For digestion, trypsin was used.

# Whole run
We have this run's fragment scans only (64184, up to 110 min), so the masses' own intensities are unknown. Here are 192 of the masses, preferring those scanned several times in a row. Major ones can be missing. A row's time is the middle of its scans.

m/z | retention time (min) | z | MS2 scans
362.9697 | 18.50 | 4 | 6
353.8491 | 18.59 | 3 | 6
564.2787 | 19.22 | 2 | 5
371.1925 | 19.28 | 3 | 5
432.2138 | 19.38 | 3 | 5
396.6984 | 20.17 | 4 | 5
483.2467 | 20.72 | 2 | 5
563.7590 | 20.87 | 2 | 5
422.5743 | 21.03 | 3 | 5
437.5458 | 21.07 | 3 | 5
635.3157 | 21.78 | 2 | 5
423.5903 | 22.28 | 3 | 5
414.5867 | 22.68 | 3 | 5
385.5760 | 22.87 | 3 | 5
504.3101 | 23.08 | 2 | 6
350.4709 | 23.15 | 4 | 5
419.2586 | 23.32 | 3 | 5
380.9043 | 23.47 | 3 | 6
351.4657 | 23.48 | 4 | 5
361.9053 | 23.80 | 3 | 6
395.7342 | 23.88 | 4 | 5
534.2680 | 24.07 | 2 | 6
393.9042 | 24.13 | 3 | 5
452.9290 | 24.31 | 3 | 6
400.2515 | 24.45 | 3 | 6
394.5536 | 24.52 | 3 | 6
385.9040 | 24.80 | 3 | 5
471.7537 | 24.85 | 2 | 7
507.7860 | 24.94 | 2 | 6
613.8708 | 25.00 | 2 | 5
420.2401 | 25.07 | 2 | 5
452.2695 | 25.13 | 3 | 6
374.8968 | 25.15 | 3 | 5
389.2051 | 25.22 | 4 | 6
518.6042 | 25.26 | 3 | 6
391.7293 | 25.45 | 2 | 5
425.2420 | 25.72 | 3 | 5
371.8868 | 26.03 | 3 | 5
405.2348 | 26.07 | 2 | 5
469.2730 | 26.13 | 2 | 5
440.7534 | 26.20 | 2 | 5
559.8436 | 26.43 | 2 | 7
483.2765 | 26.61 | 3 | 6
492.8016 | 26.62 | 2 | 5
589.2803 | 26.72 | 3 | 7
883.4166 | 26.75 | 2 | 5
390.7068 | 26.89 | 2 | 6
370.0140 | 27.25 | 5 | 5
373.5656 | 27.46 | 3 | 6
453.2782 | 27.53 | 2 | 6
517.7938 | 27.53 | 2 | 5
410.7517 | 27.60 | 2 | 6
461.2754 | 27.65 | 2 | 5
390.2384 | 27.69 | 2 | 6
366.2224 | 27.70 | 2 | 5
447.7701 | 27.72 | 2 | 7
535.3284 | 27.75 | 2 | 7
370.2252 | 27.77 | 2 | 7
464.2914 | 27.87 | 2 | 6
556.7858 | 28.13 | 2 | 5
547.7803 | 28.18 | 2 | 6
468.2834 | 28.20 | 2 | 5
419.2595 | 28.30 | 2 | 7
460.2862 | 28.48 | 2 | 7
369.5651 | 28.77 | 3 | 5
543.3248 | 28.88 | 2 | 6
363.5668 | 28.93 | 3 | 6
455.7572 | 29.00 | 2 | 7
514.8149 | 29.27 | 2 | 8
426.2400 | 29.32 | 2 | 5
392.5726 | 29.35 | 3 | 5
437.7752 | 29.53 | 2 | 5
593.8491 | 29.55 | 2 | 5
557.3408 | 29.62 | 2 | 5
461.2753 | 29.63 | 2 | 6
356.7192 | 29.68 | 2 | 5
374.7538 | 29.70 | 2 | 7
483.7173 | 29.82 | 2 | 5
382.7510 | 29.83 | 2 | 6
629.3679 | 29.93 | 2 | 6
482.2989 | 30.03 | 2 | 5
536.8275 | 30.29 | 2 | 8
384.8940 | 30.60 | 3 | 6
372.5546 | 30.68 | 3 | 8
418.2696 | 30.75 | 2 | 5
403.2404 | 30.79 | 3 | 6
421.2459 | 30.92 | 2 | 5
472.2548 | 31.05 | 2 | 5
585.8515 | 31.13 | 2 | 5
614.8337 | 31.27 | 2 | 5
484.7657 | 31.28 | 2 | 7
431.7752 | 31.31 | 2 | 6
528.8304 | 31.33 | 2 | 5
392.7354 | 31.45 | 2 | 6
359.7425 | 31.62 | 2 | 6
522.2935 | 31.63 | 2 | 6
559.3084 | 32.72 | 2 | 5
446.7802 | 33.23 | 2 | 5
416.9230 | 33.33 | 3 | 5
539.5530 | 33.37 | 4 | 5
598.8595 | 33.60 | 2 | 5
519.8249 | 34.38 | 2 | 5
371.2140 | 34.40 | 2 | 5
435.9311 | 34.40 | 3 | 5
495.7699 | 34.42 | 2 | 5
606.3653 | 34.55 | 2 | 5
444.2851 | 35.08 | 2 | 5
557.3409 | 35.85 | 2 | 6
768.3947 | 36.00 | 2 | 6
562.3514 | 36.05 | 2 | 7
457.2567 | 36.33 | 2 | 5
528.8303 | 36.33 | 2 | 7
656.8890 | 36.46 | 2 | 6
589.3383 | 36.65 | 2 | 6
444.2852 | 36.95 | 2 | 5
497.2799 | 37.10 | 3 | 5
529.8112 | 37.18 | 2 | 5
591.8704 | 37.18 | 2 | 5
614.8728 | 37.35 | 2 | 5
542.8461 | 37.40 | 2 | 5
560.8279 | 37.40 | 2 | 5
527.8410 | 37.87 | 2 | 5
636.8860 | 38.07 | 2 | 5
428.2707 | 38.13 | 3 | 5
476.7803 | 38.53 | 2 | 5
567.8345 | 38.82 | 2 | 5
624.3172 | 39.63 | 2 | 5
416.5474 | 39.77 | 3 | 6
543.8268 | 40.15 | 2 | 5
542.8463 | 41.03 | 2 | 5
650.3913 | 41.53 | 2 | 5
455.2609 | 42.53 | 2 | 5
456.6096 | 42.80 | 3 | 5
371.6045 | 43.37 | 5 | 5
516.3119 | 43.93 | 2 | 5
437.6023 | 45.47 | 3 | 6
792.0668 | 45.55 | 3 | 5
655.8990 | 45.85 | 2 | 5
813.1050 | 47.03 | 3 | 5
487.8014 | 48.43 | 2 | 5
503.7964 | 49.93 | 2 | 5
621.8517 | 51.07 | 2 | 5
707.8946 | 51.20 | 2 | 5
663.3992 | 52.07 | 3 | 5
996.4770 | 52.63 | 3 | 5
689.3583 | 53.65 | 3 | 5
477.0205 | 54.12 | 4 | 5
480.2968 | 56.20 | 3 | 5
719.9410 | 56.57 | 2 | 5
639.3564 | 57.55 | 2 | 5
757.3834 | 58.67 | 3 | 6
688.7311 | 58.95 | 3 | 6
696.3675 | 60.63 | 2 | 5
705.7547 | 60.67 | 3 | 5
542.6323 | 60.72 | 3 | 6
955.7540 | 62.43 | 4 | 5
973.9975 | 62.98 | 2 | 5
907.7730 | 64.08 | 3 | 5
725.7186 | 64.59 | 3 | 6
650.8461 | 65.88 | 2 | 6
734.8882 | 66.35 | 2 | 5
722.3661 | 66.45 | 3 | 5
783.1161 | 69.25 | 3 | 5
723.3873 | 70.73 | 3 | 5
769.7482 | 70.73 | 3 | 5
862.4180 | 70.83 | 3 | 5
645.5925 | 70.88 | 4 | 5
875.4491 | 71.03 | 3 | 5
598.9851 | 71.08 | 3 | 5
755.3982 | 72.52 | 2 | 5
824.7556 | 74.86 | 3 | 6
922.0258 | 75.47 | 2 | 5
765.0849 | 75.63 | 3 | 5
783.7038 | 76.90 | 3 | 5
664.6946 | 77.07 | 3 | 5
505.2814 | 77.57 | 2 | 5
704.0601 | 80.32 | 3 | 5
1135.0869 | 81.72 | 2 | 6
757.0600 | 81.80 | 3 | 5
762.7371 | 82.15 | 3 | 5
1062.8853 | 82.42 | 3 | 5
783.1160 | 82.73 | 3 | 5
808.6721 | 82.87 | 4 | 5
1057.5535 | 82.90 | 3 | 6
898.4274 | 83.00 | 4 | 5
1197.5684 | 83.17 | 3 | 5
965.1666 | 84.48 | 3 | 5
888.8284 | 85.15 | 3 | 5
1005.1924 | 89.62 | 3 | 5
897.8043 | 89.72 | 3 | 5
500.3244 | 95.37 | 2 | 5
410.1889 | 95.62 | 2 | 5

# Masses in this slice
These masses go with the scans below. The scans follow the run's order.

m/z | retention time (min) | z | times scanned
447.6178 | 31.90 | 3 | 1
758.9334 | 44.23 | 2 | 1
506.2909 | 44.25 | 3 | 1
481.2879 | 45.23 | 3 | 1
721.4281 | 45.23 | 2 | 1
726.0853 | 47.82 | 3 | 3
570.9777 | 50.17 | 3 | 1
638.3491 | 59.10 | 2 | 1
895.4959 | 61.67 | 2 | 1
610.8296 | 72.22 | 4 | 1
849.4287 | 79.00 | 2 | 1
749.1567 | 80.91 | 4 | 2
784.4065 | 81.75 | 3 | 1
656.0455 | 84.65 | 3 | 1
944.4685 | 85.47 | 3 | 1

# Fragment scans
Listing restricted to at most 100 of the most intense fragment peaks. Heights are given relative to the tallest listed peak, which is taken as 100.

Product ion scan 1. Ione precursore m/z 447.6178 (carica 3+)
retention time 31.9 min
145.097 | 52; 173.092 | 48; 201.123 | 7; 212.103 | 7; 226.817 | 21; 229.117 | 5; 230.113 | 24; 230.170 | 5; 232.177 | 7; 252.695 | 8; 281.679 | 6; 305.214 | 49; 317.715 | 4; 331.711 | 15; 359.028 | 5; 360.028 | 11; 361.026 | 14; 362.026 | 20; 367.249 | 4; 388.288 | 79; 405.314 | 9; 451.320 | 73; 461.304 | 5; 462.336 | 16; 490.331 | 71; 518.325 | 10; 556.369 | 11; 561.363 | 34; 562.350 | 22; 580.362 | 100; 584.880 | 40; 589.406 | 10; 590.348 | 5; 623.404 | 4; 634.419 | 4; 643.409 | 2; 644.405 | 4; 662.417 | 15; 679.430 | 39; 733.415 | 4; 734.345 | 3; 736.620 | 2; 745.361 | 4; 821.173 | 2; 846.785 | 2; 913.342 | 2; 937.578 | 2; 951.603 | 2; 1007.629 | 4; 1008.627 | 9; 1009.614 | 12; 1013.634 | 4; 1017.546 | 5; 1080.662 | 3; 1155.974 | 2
Likeliest peptide: TAGK(tmtpro)VEK(tmtpro) (prob. 99%)
Explained peaks:
- a2, 145.097
- b2, 173.092
- int VE-CO, 201.123
- b3-H2O, 212.103
- int VE, 229.117
- b3, 230.113
- y2-H2O++, 281.679
- cleaved tag, 305.214
- b4++, 331.711
- y1, 451.320
- int GK(tmtpro)-CO, 462.336
- int GK(tmtpro), 490.331
- y4++, 556.369
- y2-H2O, 562.350
- y2, 580.362
- y5++, 584.880
- a4, 634.419
- b4-H2O, 644.405
- b4, 662.417
- y3, 679.430

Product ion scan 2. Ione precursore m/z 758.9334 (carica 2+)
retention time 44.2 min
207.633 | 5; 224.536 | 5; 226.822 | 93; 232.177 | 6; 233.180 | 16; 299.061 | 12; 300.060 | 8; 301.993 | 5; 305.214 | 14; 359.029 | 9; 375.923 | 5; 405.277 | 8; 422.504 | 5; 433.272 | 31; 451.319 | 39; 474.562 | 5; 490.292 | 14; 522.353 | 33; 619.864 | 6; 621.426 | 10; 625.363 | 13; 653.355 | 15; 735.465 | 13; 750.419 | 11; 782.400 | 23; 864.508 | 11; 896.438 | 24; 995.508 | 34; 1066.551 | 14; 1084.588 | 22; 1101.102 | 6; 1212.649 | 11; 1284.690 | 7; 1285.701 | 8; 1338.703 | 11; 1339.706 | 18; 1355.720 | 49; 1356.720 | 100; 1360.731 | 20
Likeliest peptide: (tmtpro)-QGYENVAK(tmtpro) (prob. 99%)
Explained peaks:
- cleaved tag, 305.214
- a1, 405.277
- b1, 433.272
- y1, 451.319
- b2, 490.292
- y2, 522.353
- y3, 621.426
- a3, 625.363
- b3, 653.355
- y4, 735.465
- precursor-NH3++, 750.419
- b4, 782.400
- y5, 864.508
- b5, 896.438
- b6, 995.508
- b7, 1066.551
- y7, 1084.588

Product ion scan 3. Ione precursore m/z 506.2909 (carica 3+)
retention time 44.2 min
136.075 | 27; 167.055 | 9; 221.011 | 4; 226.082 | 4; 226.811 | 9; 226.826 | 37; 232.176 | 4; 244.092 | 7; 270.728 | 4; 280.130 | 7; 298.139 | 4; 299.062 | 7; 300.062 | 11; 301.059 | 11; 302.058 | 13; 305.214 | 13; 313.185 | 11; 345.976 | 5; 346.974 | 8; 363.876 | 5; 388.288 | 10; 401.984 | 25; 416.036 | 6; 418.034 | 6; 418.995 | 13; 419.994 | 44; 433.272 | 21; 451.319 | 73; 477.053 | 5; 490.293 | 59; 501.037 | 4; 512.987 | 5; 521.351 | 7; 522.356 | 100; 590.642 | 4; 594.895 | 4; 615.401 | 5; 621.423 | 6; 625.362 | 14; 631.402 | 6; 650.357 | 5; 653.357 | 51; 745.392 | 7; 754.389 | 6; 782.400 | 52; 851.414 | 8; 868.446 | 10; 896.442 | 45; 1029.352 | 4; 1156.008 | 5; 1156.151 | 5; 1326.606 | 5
The same neutral mass as scan 2, in a different charge state and at about the same time. Shared peaks include that scan's b1, b2, b3, b4, b5, y1, y2 and y3.
Likeliest peptide: (tmtpro)-QGYENVAK(tmtpro) (prob. 99%)
Explained peaks:
- immonium Y, 136.075
- int EN-H2O, 226.082
- int EN, 244.092
- cleaved tag, 305.214
- b1, 433.272
- y1, 451.319
- b2, 490.293
- y2, 522.356
- y3, 621.423
- a3, 625.362
- b3, 653.357
- b4, 782.400
- a5, 868.446
- b5, 896.442

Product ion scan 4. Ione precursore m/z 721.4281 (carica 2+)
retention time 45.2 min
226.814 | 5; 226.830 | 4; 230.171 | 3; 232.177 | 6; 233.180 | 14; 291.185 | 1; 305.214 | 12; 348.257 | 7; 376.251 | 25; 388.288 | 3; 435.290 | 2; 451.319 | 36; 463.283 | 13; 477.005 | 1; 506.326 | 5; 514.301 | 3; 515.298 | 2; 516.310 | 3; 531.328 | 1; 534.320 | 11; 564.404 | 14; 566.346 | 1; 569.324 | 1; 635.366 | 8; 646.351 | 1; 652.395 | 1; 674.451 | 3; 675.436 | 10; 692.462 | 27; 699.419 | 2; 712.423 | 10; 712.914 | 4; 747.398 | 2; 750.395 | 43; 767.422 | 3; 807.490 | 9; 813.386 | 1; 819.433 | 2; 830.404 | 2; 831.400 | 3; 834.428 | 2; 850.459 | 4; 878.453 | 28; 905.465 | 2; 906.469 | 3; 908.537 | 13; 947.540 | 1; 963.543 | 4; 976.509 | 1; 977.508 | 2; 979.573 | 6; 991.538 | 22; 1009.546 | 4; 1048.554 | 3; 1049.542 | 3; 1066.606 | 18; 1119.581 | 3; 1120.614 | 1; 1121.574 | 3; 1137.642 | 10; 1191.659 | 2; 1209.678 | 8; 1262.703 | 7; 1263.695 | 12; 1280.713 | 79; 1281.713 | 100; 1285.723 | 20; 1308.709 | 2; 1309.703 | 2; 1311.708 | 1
Likeliest peptide: (tmtpro)-ASATDQLK(tmtpro) (prob. 99%)
Explained peaks:
- cleaved tag, 305.214
- a1, 348.257
- b1, 376.251
- a2, 435.290
- y1, 451.319
- b2, 463.283
- a3, 506.326
- b3-H2O, 516.310
- b3, 534.320
- y2, 564.404
- b4, 635.366
- y3-H2O, 674.451
- y3-NH3, 675.436
- y3, 692.462
- precursor-H2O++, 712.423
- precursor-NH3++, 712.914
- b5, 750.395
- y4, 807.490
- a6, 850.459
- b6, 878.453
- y5, 908.537
- a7, 963.543
- y6, 979.573
- b7, 991.538
- y7, 1066.606

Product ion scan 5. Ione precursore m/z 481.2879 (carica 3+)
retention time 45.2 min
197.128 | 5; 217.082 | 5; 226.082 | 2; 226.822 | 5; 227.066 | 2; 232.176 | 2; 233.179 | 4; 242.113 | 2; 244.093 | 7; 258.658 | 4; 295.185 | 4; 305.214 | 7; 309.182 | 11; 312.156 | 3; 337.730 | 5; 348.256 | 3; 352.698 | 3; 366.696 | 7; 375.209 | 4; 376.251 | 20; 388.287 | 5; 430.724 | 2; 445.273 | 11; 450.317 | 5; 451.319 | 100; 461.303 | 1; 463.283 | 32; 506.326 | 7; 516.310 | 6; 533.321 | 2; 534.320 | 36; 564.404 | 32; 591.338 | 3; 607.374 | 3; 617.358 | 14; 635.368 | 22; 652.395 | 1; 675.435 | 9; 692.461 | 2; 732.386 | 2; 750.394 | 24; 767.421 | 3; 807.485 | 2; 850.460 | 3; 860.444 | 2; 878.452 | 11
The same neutral mass as scan 4, in a different charge state and at about the same time. The peaks in common include that scan's b3, b4, b5, b6, y1, y2, y3 and y4.
Likeliest peptide: (tmtpro)-ASATDQLK(tmtpro) (prob. 99%)
Explained peaks:
- int TD, 217.082
- int DQ, 244.093
- cleaved tag, 305.214
- a1, 348.256
- b1, 376.251
- b2-H2O, 445.273
- y1, 451.319
- b2, 463.283
- a3, 506.326
- b3-H2O, 516.310
- b3, 534.320
- y2, 564.404
- a4, 607.374
- b4-H2O, 617.358
- b4, 635.368
- y3-NH3, 675.435
- y3, 692.461
- b5-H2O, 732.386
- b5, 750.394
- y4, 807.485
- a6, 850.460
- b6-H2O, 860.444
- b6, 878.452

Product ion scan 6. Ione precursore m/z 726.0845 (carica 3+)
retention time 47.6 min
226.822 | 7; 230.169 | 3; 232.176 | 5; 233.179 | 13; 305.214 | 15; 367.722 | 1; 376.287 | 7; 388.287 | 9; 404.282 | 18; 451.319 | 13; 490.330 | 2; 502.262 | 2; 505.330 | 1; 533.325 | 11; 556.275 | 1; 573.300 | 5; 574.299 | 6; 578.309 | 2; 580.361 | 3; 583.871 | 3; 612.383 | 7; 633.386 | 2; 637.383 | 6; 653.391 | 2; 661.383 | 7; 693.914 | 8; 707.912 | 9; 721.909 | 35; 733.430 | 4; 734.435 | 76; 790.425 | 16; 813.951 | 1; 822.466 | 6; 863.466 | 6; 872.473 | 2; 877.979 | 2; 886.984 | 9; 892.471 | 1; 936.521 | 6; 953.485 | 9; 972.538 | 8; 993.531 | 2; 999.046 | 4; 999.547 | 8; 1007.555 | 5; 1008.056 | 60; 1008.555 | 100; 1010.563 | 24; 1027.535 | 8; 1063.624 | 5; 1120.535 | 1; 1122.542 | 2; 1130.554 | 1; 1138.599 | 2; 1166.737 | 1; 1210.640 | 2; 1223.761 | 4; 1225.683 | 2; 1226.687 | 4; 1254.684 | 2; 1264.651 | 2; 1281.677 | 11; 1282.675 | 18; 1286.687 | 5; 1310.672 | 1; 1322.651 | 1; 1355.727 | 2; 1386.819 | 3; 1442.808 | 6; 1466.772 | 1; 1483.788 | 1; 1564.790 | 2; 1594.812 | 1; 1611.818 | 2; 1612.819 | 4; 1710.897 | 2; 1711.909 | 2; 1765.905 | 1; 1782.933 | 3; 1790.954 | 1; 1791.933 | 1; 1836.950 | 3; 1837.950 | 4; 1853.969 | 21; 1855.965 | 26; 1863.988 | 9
Likeliest peptide: (tmtpro)-VEQEYGK(tmtpro)PGEK(tmtpro) (prob. 99%)
Explained peaks:
- cleaved tag, 305.214
- y4++, 367.722
- a1, 376.287
- b1, 404.282
- y1, 451.319
- a2, 505.330
- b2, 533.325
- y2, 580.361
- y5++, 583.871
- y6++, 612.383
- a3, 633.386
- y3, 637.383
- int YGK(tmtpro), 653.391
- b3, 661.383
- y7++, 693.914
- b7++, 721.909
- y4, 734.435
- b4, 790.425
- y9-NH3++, 813.951
- y9++, 822.466
- b10++, 863.466
- y10-H2O++, 877.979
- y10++, 886.984
- b5, 953.485
- y5, 1166.737
- y6, 1223.761
- y7, 1386.819
- b7, 1442.808

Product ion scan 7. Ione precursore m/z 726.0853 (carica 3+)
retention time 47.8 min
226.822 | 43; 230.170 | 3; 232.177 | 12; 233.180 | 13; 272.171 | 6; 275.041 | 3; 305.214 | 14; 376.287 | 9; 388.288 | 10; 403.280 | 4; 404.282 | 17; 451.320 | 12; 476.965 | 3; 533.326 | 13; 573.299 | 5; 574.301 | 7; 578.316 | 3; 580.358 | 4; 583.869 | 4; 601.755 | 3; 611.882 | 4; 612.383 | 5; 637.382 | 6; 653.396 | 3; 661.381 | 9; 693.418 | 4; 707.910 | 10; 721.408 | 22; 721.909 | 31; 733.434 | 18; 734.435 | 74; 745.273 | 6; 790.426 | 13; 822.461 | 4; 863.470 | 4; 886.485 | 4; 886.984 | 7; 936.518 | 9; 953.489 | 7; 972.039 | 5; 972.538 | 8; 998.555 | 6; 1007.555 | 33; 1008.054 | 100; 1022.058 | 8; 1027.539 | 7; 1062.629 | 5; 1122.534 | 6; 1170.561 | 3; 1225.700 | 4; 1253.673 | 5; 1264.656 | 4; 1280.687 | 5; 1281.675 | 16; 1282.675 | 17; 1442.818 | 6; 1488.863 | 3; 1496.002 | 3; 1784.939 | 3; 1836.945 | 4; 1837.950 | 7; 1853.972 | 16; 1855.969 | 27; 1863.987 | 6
Same precursor as scan 6 and at about the same time. Recurring here: that scan's y1, y2, y3, y4, y5++, y6++, y9++ and y10++.
Likeliest peptide: (tmtpro)-VEQEYGK(tmtpro)PGEK(tmtpro) (prob. 99%)
Explained peaks:
- cleaved tag, 305.214
- a1, 376.287
- b1, 404.282
- y1, 451.320
- b2, 533.326
- y2, 580.358
- y5++, 583.869
- y6++, 612.383
- y3, 637.382
- int YGK(tmtpro), 653.396
- b3, 661.381
- b7++, 721.909
- y4, 734.435
- b4, 790.426
- y9++, 822.461
- b10++, 863.470
- y10++, 886.984
- b5, 953.489
- b7, 1442.818

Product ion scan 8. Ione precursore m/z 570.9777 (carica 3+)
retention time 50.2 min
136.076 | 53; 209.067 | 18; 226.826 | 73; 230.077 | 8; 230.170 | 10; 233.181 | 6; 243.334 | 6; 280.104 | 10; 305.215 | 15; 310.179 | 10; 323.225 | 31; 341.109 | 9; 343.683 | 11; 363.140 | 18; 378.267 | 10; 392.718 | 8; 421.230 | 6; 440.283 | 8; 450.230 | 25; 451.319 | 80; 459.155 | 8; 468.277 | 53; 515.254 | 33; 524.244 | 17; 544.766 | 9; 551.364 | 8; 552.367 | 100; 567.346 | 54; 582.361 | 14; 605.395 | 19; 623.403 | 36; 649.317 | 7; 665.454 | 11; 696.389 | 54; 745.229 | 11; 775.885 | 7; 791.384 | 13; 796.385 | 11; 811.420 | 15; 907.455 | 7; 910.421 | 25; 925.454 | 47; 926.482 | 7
Likeliest peptide: (tmtpro)-YVEDNYATK(tmtpro) (prob. 95%); (tmtpro)-YVEDNYTAK(tmtpro) (prob. 5%)
Explained peaks for the first candidate:
- immonium Y, 136.076
- int DN, 230.077
- cleaved tag, 305.215
- a1, 440.283
- y1, 451.319
- b1, 468.277
- y2, 552.367
- b2, 567.346
- y3-H2O, 605.395
- y3, 623.403
- b3, 696.389
- b4, 811.420
- b5-H2O, 907.455
- b5, 925.454

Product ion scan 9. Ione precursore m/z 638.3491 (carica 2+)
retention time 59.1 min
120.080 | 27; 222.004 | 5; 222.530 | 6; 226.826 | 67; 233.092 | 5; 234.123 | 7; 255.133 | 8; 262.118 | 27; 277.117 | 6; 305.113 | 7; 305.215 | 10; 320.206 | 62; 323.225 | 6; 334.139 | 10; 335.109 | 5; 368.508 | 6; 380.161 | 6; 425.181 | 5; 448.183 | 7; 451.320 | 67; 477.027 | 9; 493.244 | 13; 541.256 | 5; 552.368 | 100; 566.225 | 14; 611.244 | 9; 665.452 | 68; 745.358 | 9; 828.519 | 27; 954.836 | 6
Likeliest peptide: no peptide assigned

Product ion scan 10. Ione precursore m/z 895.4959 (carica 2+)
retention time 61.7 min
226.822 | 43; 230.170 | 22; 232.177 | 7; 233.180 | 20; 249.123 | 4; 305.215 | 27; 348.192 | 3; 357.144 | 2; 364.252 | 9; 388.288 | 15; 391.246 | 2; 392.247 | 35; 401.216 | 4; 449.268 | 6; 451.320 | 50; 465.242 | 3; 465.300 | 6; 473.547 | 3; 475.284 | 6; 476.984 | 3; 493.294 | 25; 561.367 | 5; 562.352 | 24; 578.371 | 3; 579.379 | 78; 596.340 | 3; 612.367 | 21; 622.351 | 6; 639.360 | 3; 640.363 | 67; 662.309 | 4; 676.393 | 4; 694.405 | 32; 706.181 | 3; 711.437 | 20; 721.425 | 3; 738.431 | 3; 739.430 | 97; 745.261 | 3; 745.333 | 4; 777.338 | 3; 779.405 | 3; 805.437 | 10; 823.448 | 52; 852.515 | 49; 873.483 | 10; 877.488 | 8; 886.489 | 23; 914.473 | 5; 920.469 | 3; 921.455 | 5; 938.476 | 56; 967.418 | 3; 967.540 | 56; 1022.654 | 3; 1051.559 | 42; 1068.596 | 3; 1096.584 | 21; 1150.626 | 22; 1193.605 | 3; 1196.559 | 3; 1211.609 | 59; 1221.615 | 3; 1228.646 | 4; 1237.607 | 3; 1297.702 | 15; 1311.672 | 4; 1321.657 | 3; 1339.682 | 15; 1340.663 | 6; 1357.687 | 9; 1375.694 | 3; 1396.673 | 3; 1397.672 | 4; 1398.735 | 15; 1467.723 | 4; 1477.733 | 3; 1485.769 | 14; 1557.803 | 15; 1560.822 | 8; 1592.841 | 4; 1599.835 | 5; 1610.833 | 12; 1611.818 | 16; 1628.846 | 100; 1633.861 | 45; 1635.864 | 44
Likeliest peptide: (tmtpro)-STFVIDEDQK(tmtpro) (prob. 99%)
Explained peaks:
- int TF, 249.123
- cleaved tag, 305.215
- int TFV, 348.192
- a1, 364.252
- b1, 392.247
- y1, 451.320
- a2, 465.300
- b2-H2O, 475.284
- b2, 493.294
- y2-H2O, 561.367
- y2-NH3, 562.352
- y2, 579.379
- a3, 612.367
- b3-H2O, 622.351
- b3, 640.363
- y3-H2O, 676.393
- y3, 694.405
- a4, 711.437
- b4-H2O, 721.425
- b4, 739.430
- y4-H2O, 805.437
- y4, 823.448
- b5, 852.515
- precursor-H2O++, 886.489
- y5-H2O, 920.469
- y5-NH3, 921.455
- y5, 938.476
- b6, 967.540
- y6, 1051.559
- a7, 1068.596
- b7, 1096.584
- y7, 1150.626
- b8-H2O, 1193.605
- b8, 1211.609
- y8, 1297.702
- a9, 1311.672
- b9-H2O, 1321.657
- b9, 1339.682
- y9, 1398.735

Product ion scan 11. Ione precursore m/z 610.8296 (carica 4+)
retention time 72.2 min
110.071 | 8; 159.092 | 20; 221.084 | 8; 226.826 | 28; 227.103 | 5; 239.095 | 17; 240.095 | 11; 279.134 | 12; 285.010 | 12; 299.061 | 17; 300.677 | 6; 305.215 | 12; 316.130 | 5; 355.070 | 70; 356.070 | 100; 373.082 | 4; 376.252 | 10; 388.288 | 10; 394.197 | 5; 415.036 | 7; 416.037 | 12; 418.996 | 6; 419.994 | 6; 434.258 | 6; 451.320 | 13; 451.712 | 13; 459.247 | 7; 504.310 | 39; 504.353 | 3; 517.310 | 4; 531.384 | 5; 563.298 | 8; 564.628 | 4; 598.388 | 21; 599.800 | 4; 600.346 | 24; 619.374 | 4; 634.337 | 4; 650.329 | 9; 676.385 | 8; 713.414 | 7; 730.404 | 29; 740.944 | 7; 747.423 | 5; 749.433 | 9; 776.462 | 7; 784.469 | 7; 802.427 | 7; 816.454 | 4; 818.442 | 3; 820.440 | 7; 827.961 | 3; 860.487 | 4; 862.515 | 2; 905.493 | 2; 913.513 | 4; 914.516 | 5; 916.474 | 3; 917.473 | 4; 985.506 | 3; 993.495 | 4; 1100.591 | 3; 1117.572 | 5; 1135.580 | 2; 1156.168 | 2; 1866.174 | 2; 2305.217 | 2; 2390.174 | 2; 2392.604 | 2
Likeliest peptide: (tmtpro)-EESHDIK(tmtpro)EDFSNLIR (prob. 90%)
Explained peaks:
- immonium H, 110.071
- cleaved tag, 305.215
- b4++, 394.197
- b1, 434.258
- b5++, 451.712
- b2, 563.298
- b9+++, 564.628
- b3, 650.329
- y9++, 713.414
- y6, 749.433
- y11-H2O++, 818.442
- y8, 993.495

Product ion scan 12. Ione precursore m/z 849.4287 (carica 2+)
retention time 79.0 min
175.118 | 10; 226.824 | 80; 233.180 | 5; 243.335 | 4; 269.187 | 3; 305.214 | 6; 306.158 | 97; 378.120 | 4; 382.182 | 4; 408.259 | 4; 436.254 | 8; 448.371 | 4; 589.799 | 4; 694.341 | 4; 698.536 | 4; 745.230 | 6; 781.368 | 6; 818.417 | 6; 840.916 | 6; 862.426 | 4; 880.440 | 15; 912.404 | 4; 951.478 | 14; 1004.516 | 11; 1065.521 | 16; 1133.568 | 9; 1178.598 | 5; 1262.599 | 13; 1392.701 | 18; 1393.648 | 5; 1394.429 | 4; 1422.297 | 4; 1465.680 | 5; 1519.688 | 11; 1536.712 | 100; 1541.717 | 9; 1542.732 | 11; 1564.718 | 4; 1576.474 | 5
Likeliest peptide: (tmtpro)-MEQ(deam)SVANLVDMR (prob. 99%)
Explained peaks:
- y1, 175.118
- cleaved tag, 305.214
- y2, 306.158
- a1, 408.259
- b1, 436.254
- b3, 694.341
- b4, 781.368
- y7, 818.417
- precursor-NH3++, 840.916
- b5-H2O, 862.426
- b5, 880.440
- b6, 951.478
- y9, 1004.516
- b7, 1065.521
- y10, 1133.568
- b8, 1178.598
- y11, 1262.599
- b10, 1392.701

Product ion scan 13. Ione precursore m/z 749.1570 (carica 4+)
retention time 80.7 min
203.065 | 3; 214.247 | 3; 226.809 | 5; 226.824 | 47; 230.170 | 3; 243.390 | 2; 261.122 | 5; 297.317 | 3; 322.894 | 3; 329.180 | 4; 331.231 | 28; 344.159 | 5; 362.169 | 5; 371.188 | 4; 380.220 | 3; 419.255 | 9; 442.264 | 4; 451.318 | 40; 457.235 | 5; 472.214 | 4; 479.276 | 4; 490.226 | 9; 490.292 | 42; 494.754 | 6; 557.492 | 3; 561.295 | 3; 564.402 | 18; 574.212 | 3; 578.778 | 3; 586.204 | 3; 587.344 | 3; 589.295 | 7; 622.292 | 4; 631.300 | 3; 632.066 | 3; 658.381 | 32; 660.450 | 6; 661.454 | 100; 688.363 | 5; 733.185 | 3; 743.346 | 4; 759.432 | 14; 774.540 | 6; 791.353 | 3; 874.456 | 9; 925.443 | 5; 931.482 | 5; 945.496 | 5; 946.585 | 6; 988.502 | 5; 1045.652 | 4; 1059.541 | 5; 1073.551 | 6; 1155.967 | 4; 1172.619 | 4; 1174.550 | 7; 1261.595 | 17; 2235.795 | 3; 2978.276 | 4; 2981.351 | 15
Likeliest peptide: (tmtpro)-NAPATN(deam)GGADSPYTQVVVGDIPLK(tmtpro) (prob. 99%)
Explained peaks:
- int DS, 203.065
- int PY, 261.122
- int TQV, 329.180
- y3++, 331.231
- int PYT-H2O, 344.159
- int PYT, 362.169
- int VVGD, 371.188
- b1, 419.255
- y1, 451.318
- int PYTQ, 490.226
- b2, 490.292
- y2, 564.402
- b3, 587.344
- int PYTQV, 589.295
- b4, 658.381
- y3, 661.454
- int PYTQVV, 688.363
- b5, 759.432
- y4, 774.540
- b6, 874.456
- b7, 931.482
- y6, 946.585
- b8, 988.502
- y7, 1045.652
- b9, 1059.541
- b11, 1261.595

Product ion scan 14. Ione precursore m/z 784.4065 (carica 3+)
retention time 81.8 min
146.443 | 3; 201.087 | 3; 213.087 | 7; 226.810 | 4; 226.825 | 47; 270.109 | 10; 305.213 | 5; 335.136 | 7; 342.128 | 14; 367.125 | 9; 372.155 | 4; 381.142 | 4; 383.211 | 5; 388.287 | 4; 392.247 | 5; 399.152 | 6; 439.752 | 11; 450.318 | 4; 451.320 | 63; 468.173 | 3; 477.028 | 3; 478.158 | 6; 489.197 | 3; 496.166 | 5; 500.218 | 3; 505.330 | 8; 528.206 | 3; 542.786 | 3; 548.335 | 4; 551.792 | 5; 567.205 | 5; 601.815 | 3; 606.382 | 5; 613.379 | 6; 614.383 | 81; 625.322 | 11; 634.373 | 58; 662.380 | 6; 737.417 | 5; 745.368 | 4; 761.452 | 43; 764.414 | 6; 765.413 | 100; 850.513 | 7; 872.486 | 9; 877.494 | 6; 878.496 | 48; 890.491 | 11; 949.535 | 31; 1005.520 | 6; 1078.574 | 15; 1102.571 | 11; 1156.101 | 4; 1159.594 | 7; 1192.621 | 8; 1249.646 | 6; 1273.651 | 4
Likeliest peptide: (tmtpro)-SLEMIAENGPDEFYK(tmtpro) (prob. 99%)
Explained peaks:
- int AE, 201.087
- int PD, 213.087
- int GPD, 270.109
- cleaved tag, 305.213
- int PDE, 342.128
- b1, 392.247
- int GPDE, 399.152
- y1, 451.320
- int PDEF, 489.197
- b2, 505.330
- y6-H2O++, 542.786
- y6++, 551.792
- a3, 606.382
- y2, 614.383
- b3, 634.373
- a4, 737.417
- y3, 761.452
- b4, 765.413
- y4-H2O, 872.486
- b5, 878.496
- y4, 890.491
- b6, 949.535
- y5, 1005.520
- b7, 1078.574
- y6, 1102.571
- y7, 1159.594
- b8, 1192.621
- b9, 1249.646

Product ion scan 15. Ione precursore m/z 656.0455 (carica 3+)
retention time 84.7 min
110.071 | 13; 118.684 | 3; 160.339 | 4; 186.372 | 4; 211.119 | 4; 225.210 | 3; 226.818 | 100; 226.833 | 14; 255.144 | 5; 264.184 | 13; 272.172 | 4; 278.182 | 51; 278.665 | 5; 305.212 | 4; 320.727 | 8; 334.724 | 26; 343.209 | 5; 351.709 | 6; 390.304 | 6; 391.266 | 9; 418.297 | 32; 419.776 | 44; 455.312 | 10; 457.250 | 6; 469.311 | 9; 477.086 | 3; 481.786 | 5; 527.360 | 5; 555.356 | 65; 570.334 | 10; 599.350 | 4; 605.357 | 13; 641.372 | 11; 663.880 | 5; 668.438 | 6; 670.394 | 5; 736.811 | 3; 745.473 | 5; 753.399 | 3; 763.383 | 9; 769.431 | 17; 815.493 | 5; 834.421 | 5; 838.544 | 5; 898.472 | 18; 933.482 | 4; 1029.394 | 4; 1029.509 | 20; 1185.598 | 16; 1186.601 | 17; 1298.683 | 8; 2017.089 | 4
Likeliest peptide: (tmtpro)-LHILGVMEQAINAPR (prob. 99%)
Explained peaks:
- immonium H, 110.071
- y2-NH3, 255.144
- y2, 272.172
- b2++, 278.182
- cleaved tag, 305.212
- b3++, 334.724
- y3, 343.209
- a1, 390.304
- b4++, 391.266
- b1, 418.297
- b5++, 419.776
- y4, 457.250
- b6++, 469.311
- a2, 527.360
- b2, 555.356
- y5, 570.334
- b8++, 599.350
- y6, 641.372
- b3, 668.438
- y7, 769.431
- b5, 838.544
- y8, 898.472
- y9, 1029.509
- y11, 1185.598
- y11 isotope, 1186.601
- y12, 1298.683

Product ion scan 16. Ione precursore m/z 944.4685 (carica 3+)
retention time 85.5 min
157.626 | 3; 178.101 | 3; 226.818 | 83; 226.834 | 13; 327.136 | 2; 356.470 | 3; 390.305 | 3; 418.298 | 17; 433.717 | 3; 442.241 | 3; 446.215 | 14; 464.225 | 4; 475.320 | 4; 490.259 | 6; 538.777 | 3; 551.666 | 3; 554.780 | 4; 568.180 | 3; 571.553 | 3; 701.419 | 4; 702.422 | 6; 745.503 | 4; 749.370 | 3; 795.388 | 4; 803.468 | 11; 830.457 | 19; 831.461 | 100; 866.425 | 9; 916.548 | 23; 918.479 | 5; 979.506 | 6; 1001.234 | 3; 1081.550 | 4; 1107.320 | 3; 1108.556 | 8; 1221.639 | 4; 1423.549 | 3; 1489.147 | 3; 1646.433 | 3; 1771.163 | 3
Likeliest peptide: (tmtpro)-TMEEALELANDTQYGLGAGVW(ox)SR (prob. 40%)
Explained peaks:
- y3-H2O, 446.215
- y3, 464.225
- b4, 795.388
- b5, 866.425
- y9, 918.479
- b6, 979.506
- y10, 1081.550
- b7, 1108.556
- b8, 1221.639

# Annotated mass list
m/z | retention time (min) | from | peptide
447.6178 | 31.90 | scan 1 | TAGK(tmtpro)VEK(tmtpro)
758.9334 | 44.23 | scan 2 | (tmtpro)-QGYENVAK(tmtpro)
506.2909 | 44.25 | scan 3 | (tmtpro)-QGYENVAK(tmtpro)
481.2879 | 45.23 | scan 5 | (tmtpro)-ASATDQLK(tmtpro)
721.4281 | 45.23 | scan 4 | (tmtpro)-ASATDQLK(tmtpro)
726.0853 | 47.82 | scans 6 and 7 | (tmtpro)-VEQEYGK(tmtpro)PGEK(tmtpro)
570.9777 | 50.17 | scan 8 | (tmtpro)-YVEDNYATK(tmtpro)
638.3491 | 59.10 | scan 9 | unlabelled
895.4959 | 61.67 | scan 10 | (tmtpro)-STFVIDEDQK(tmtpro)
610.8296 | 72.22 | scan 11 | (tmtpro)-EESHDIK(tmtpro)EDFSNLIR
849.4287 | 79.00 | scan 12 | (tmtpro)-MEQ(deam)SVANLVDMR
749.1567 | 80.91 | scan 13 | (tmtpro)-NAPATN(deam)GGADSPYTQVVVGDIPLK(tmtpro)
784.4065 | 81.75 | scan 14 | (tmtpro)-SLEMIAENGPDEFYK(tmtpro)
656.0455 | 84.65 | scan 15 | (tmtpro)-LHILGVMEQAINAPR
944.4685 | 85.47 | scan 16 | (tmtpro)-TMEEALELANDTQYGLGAGVW(ox)SR (only a guess)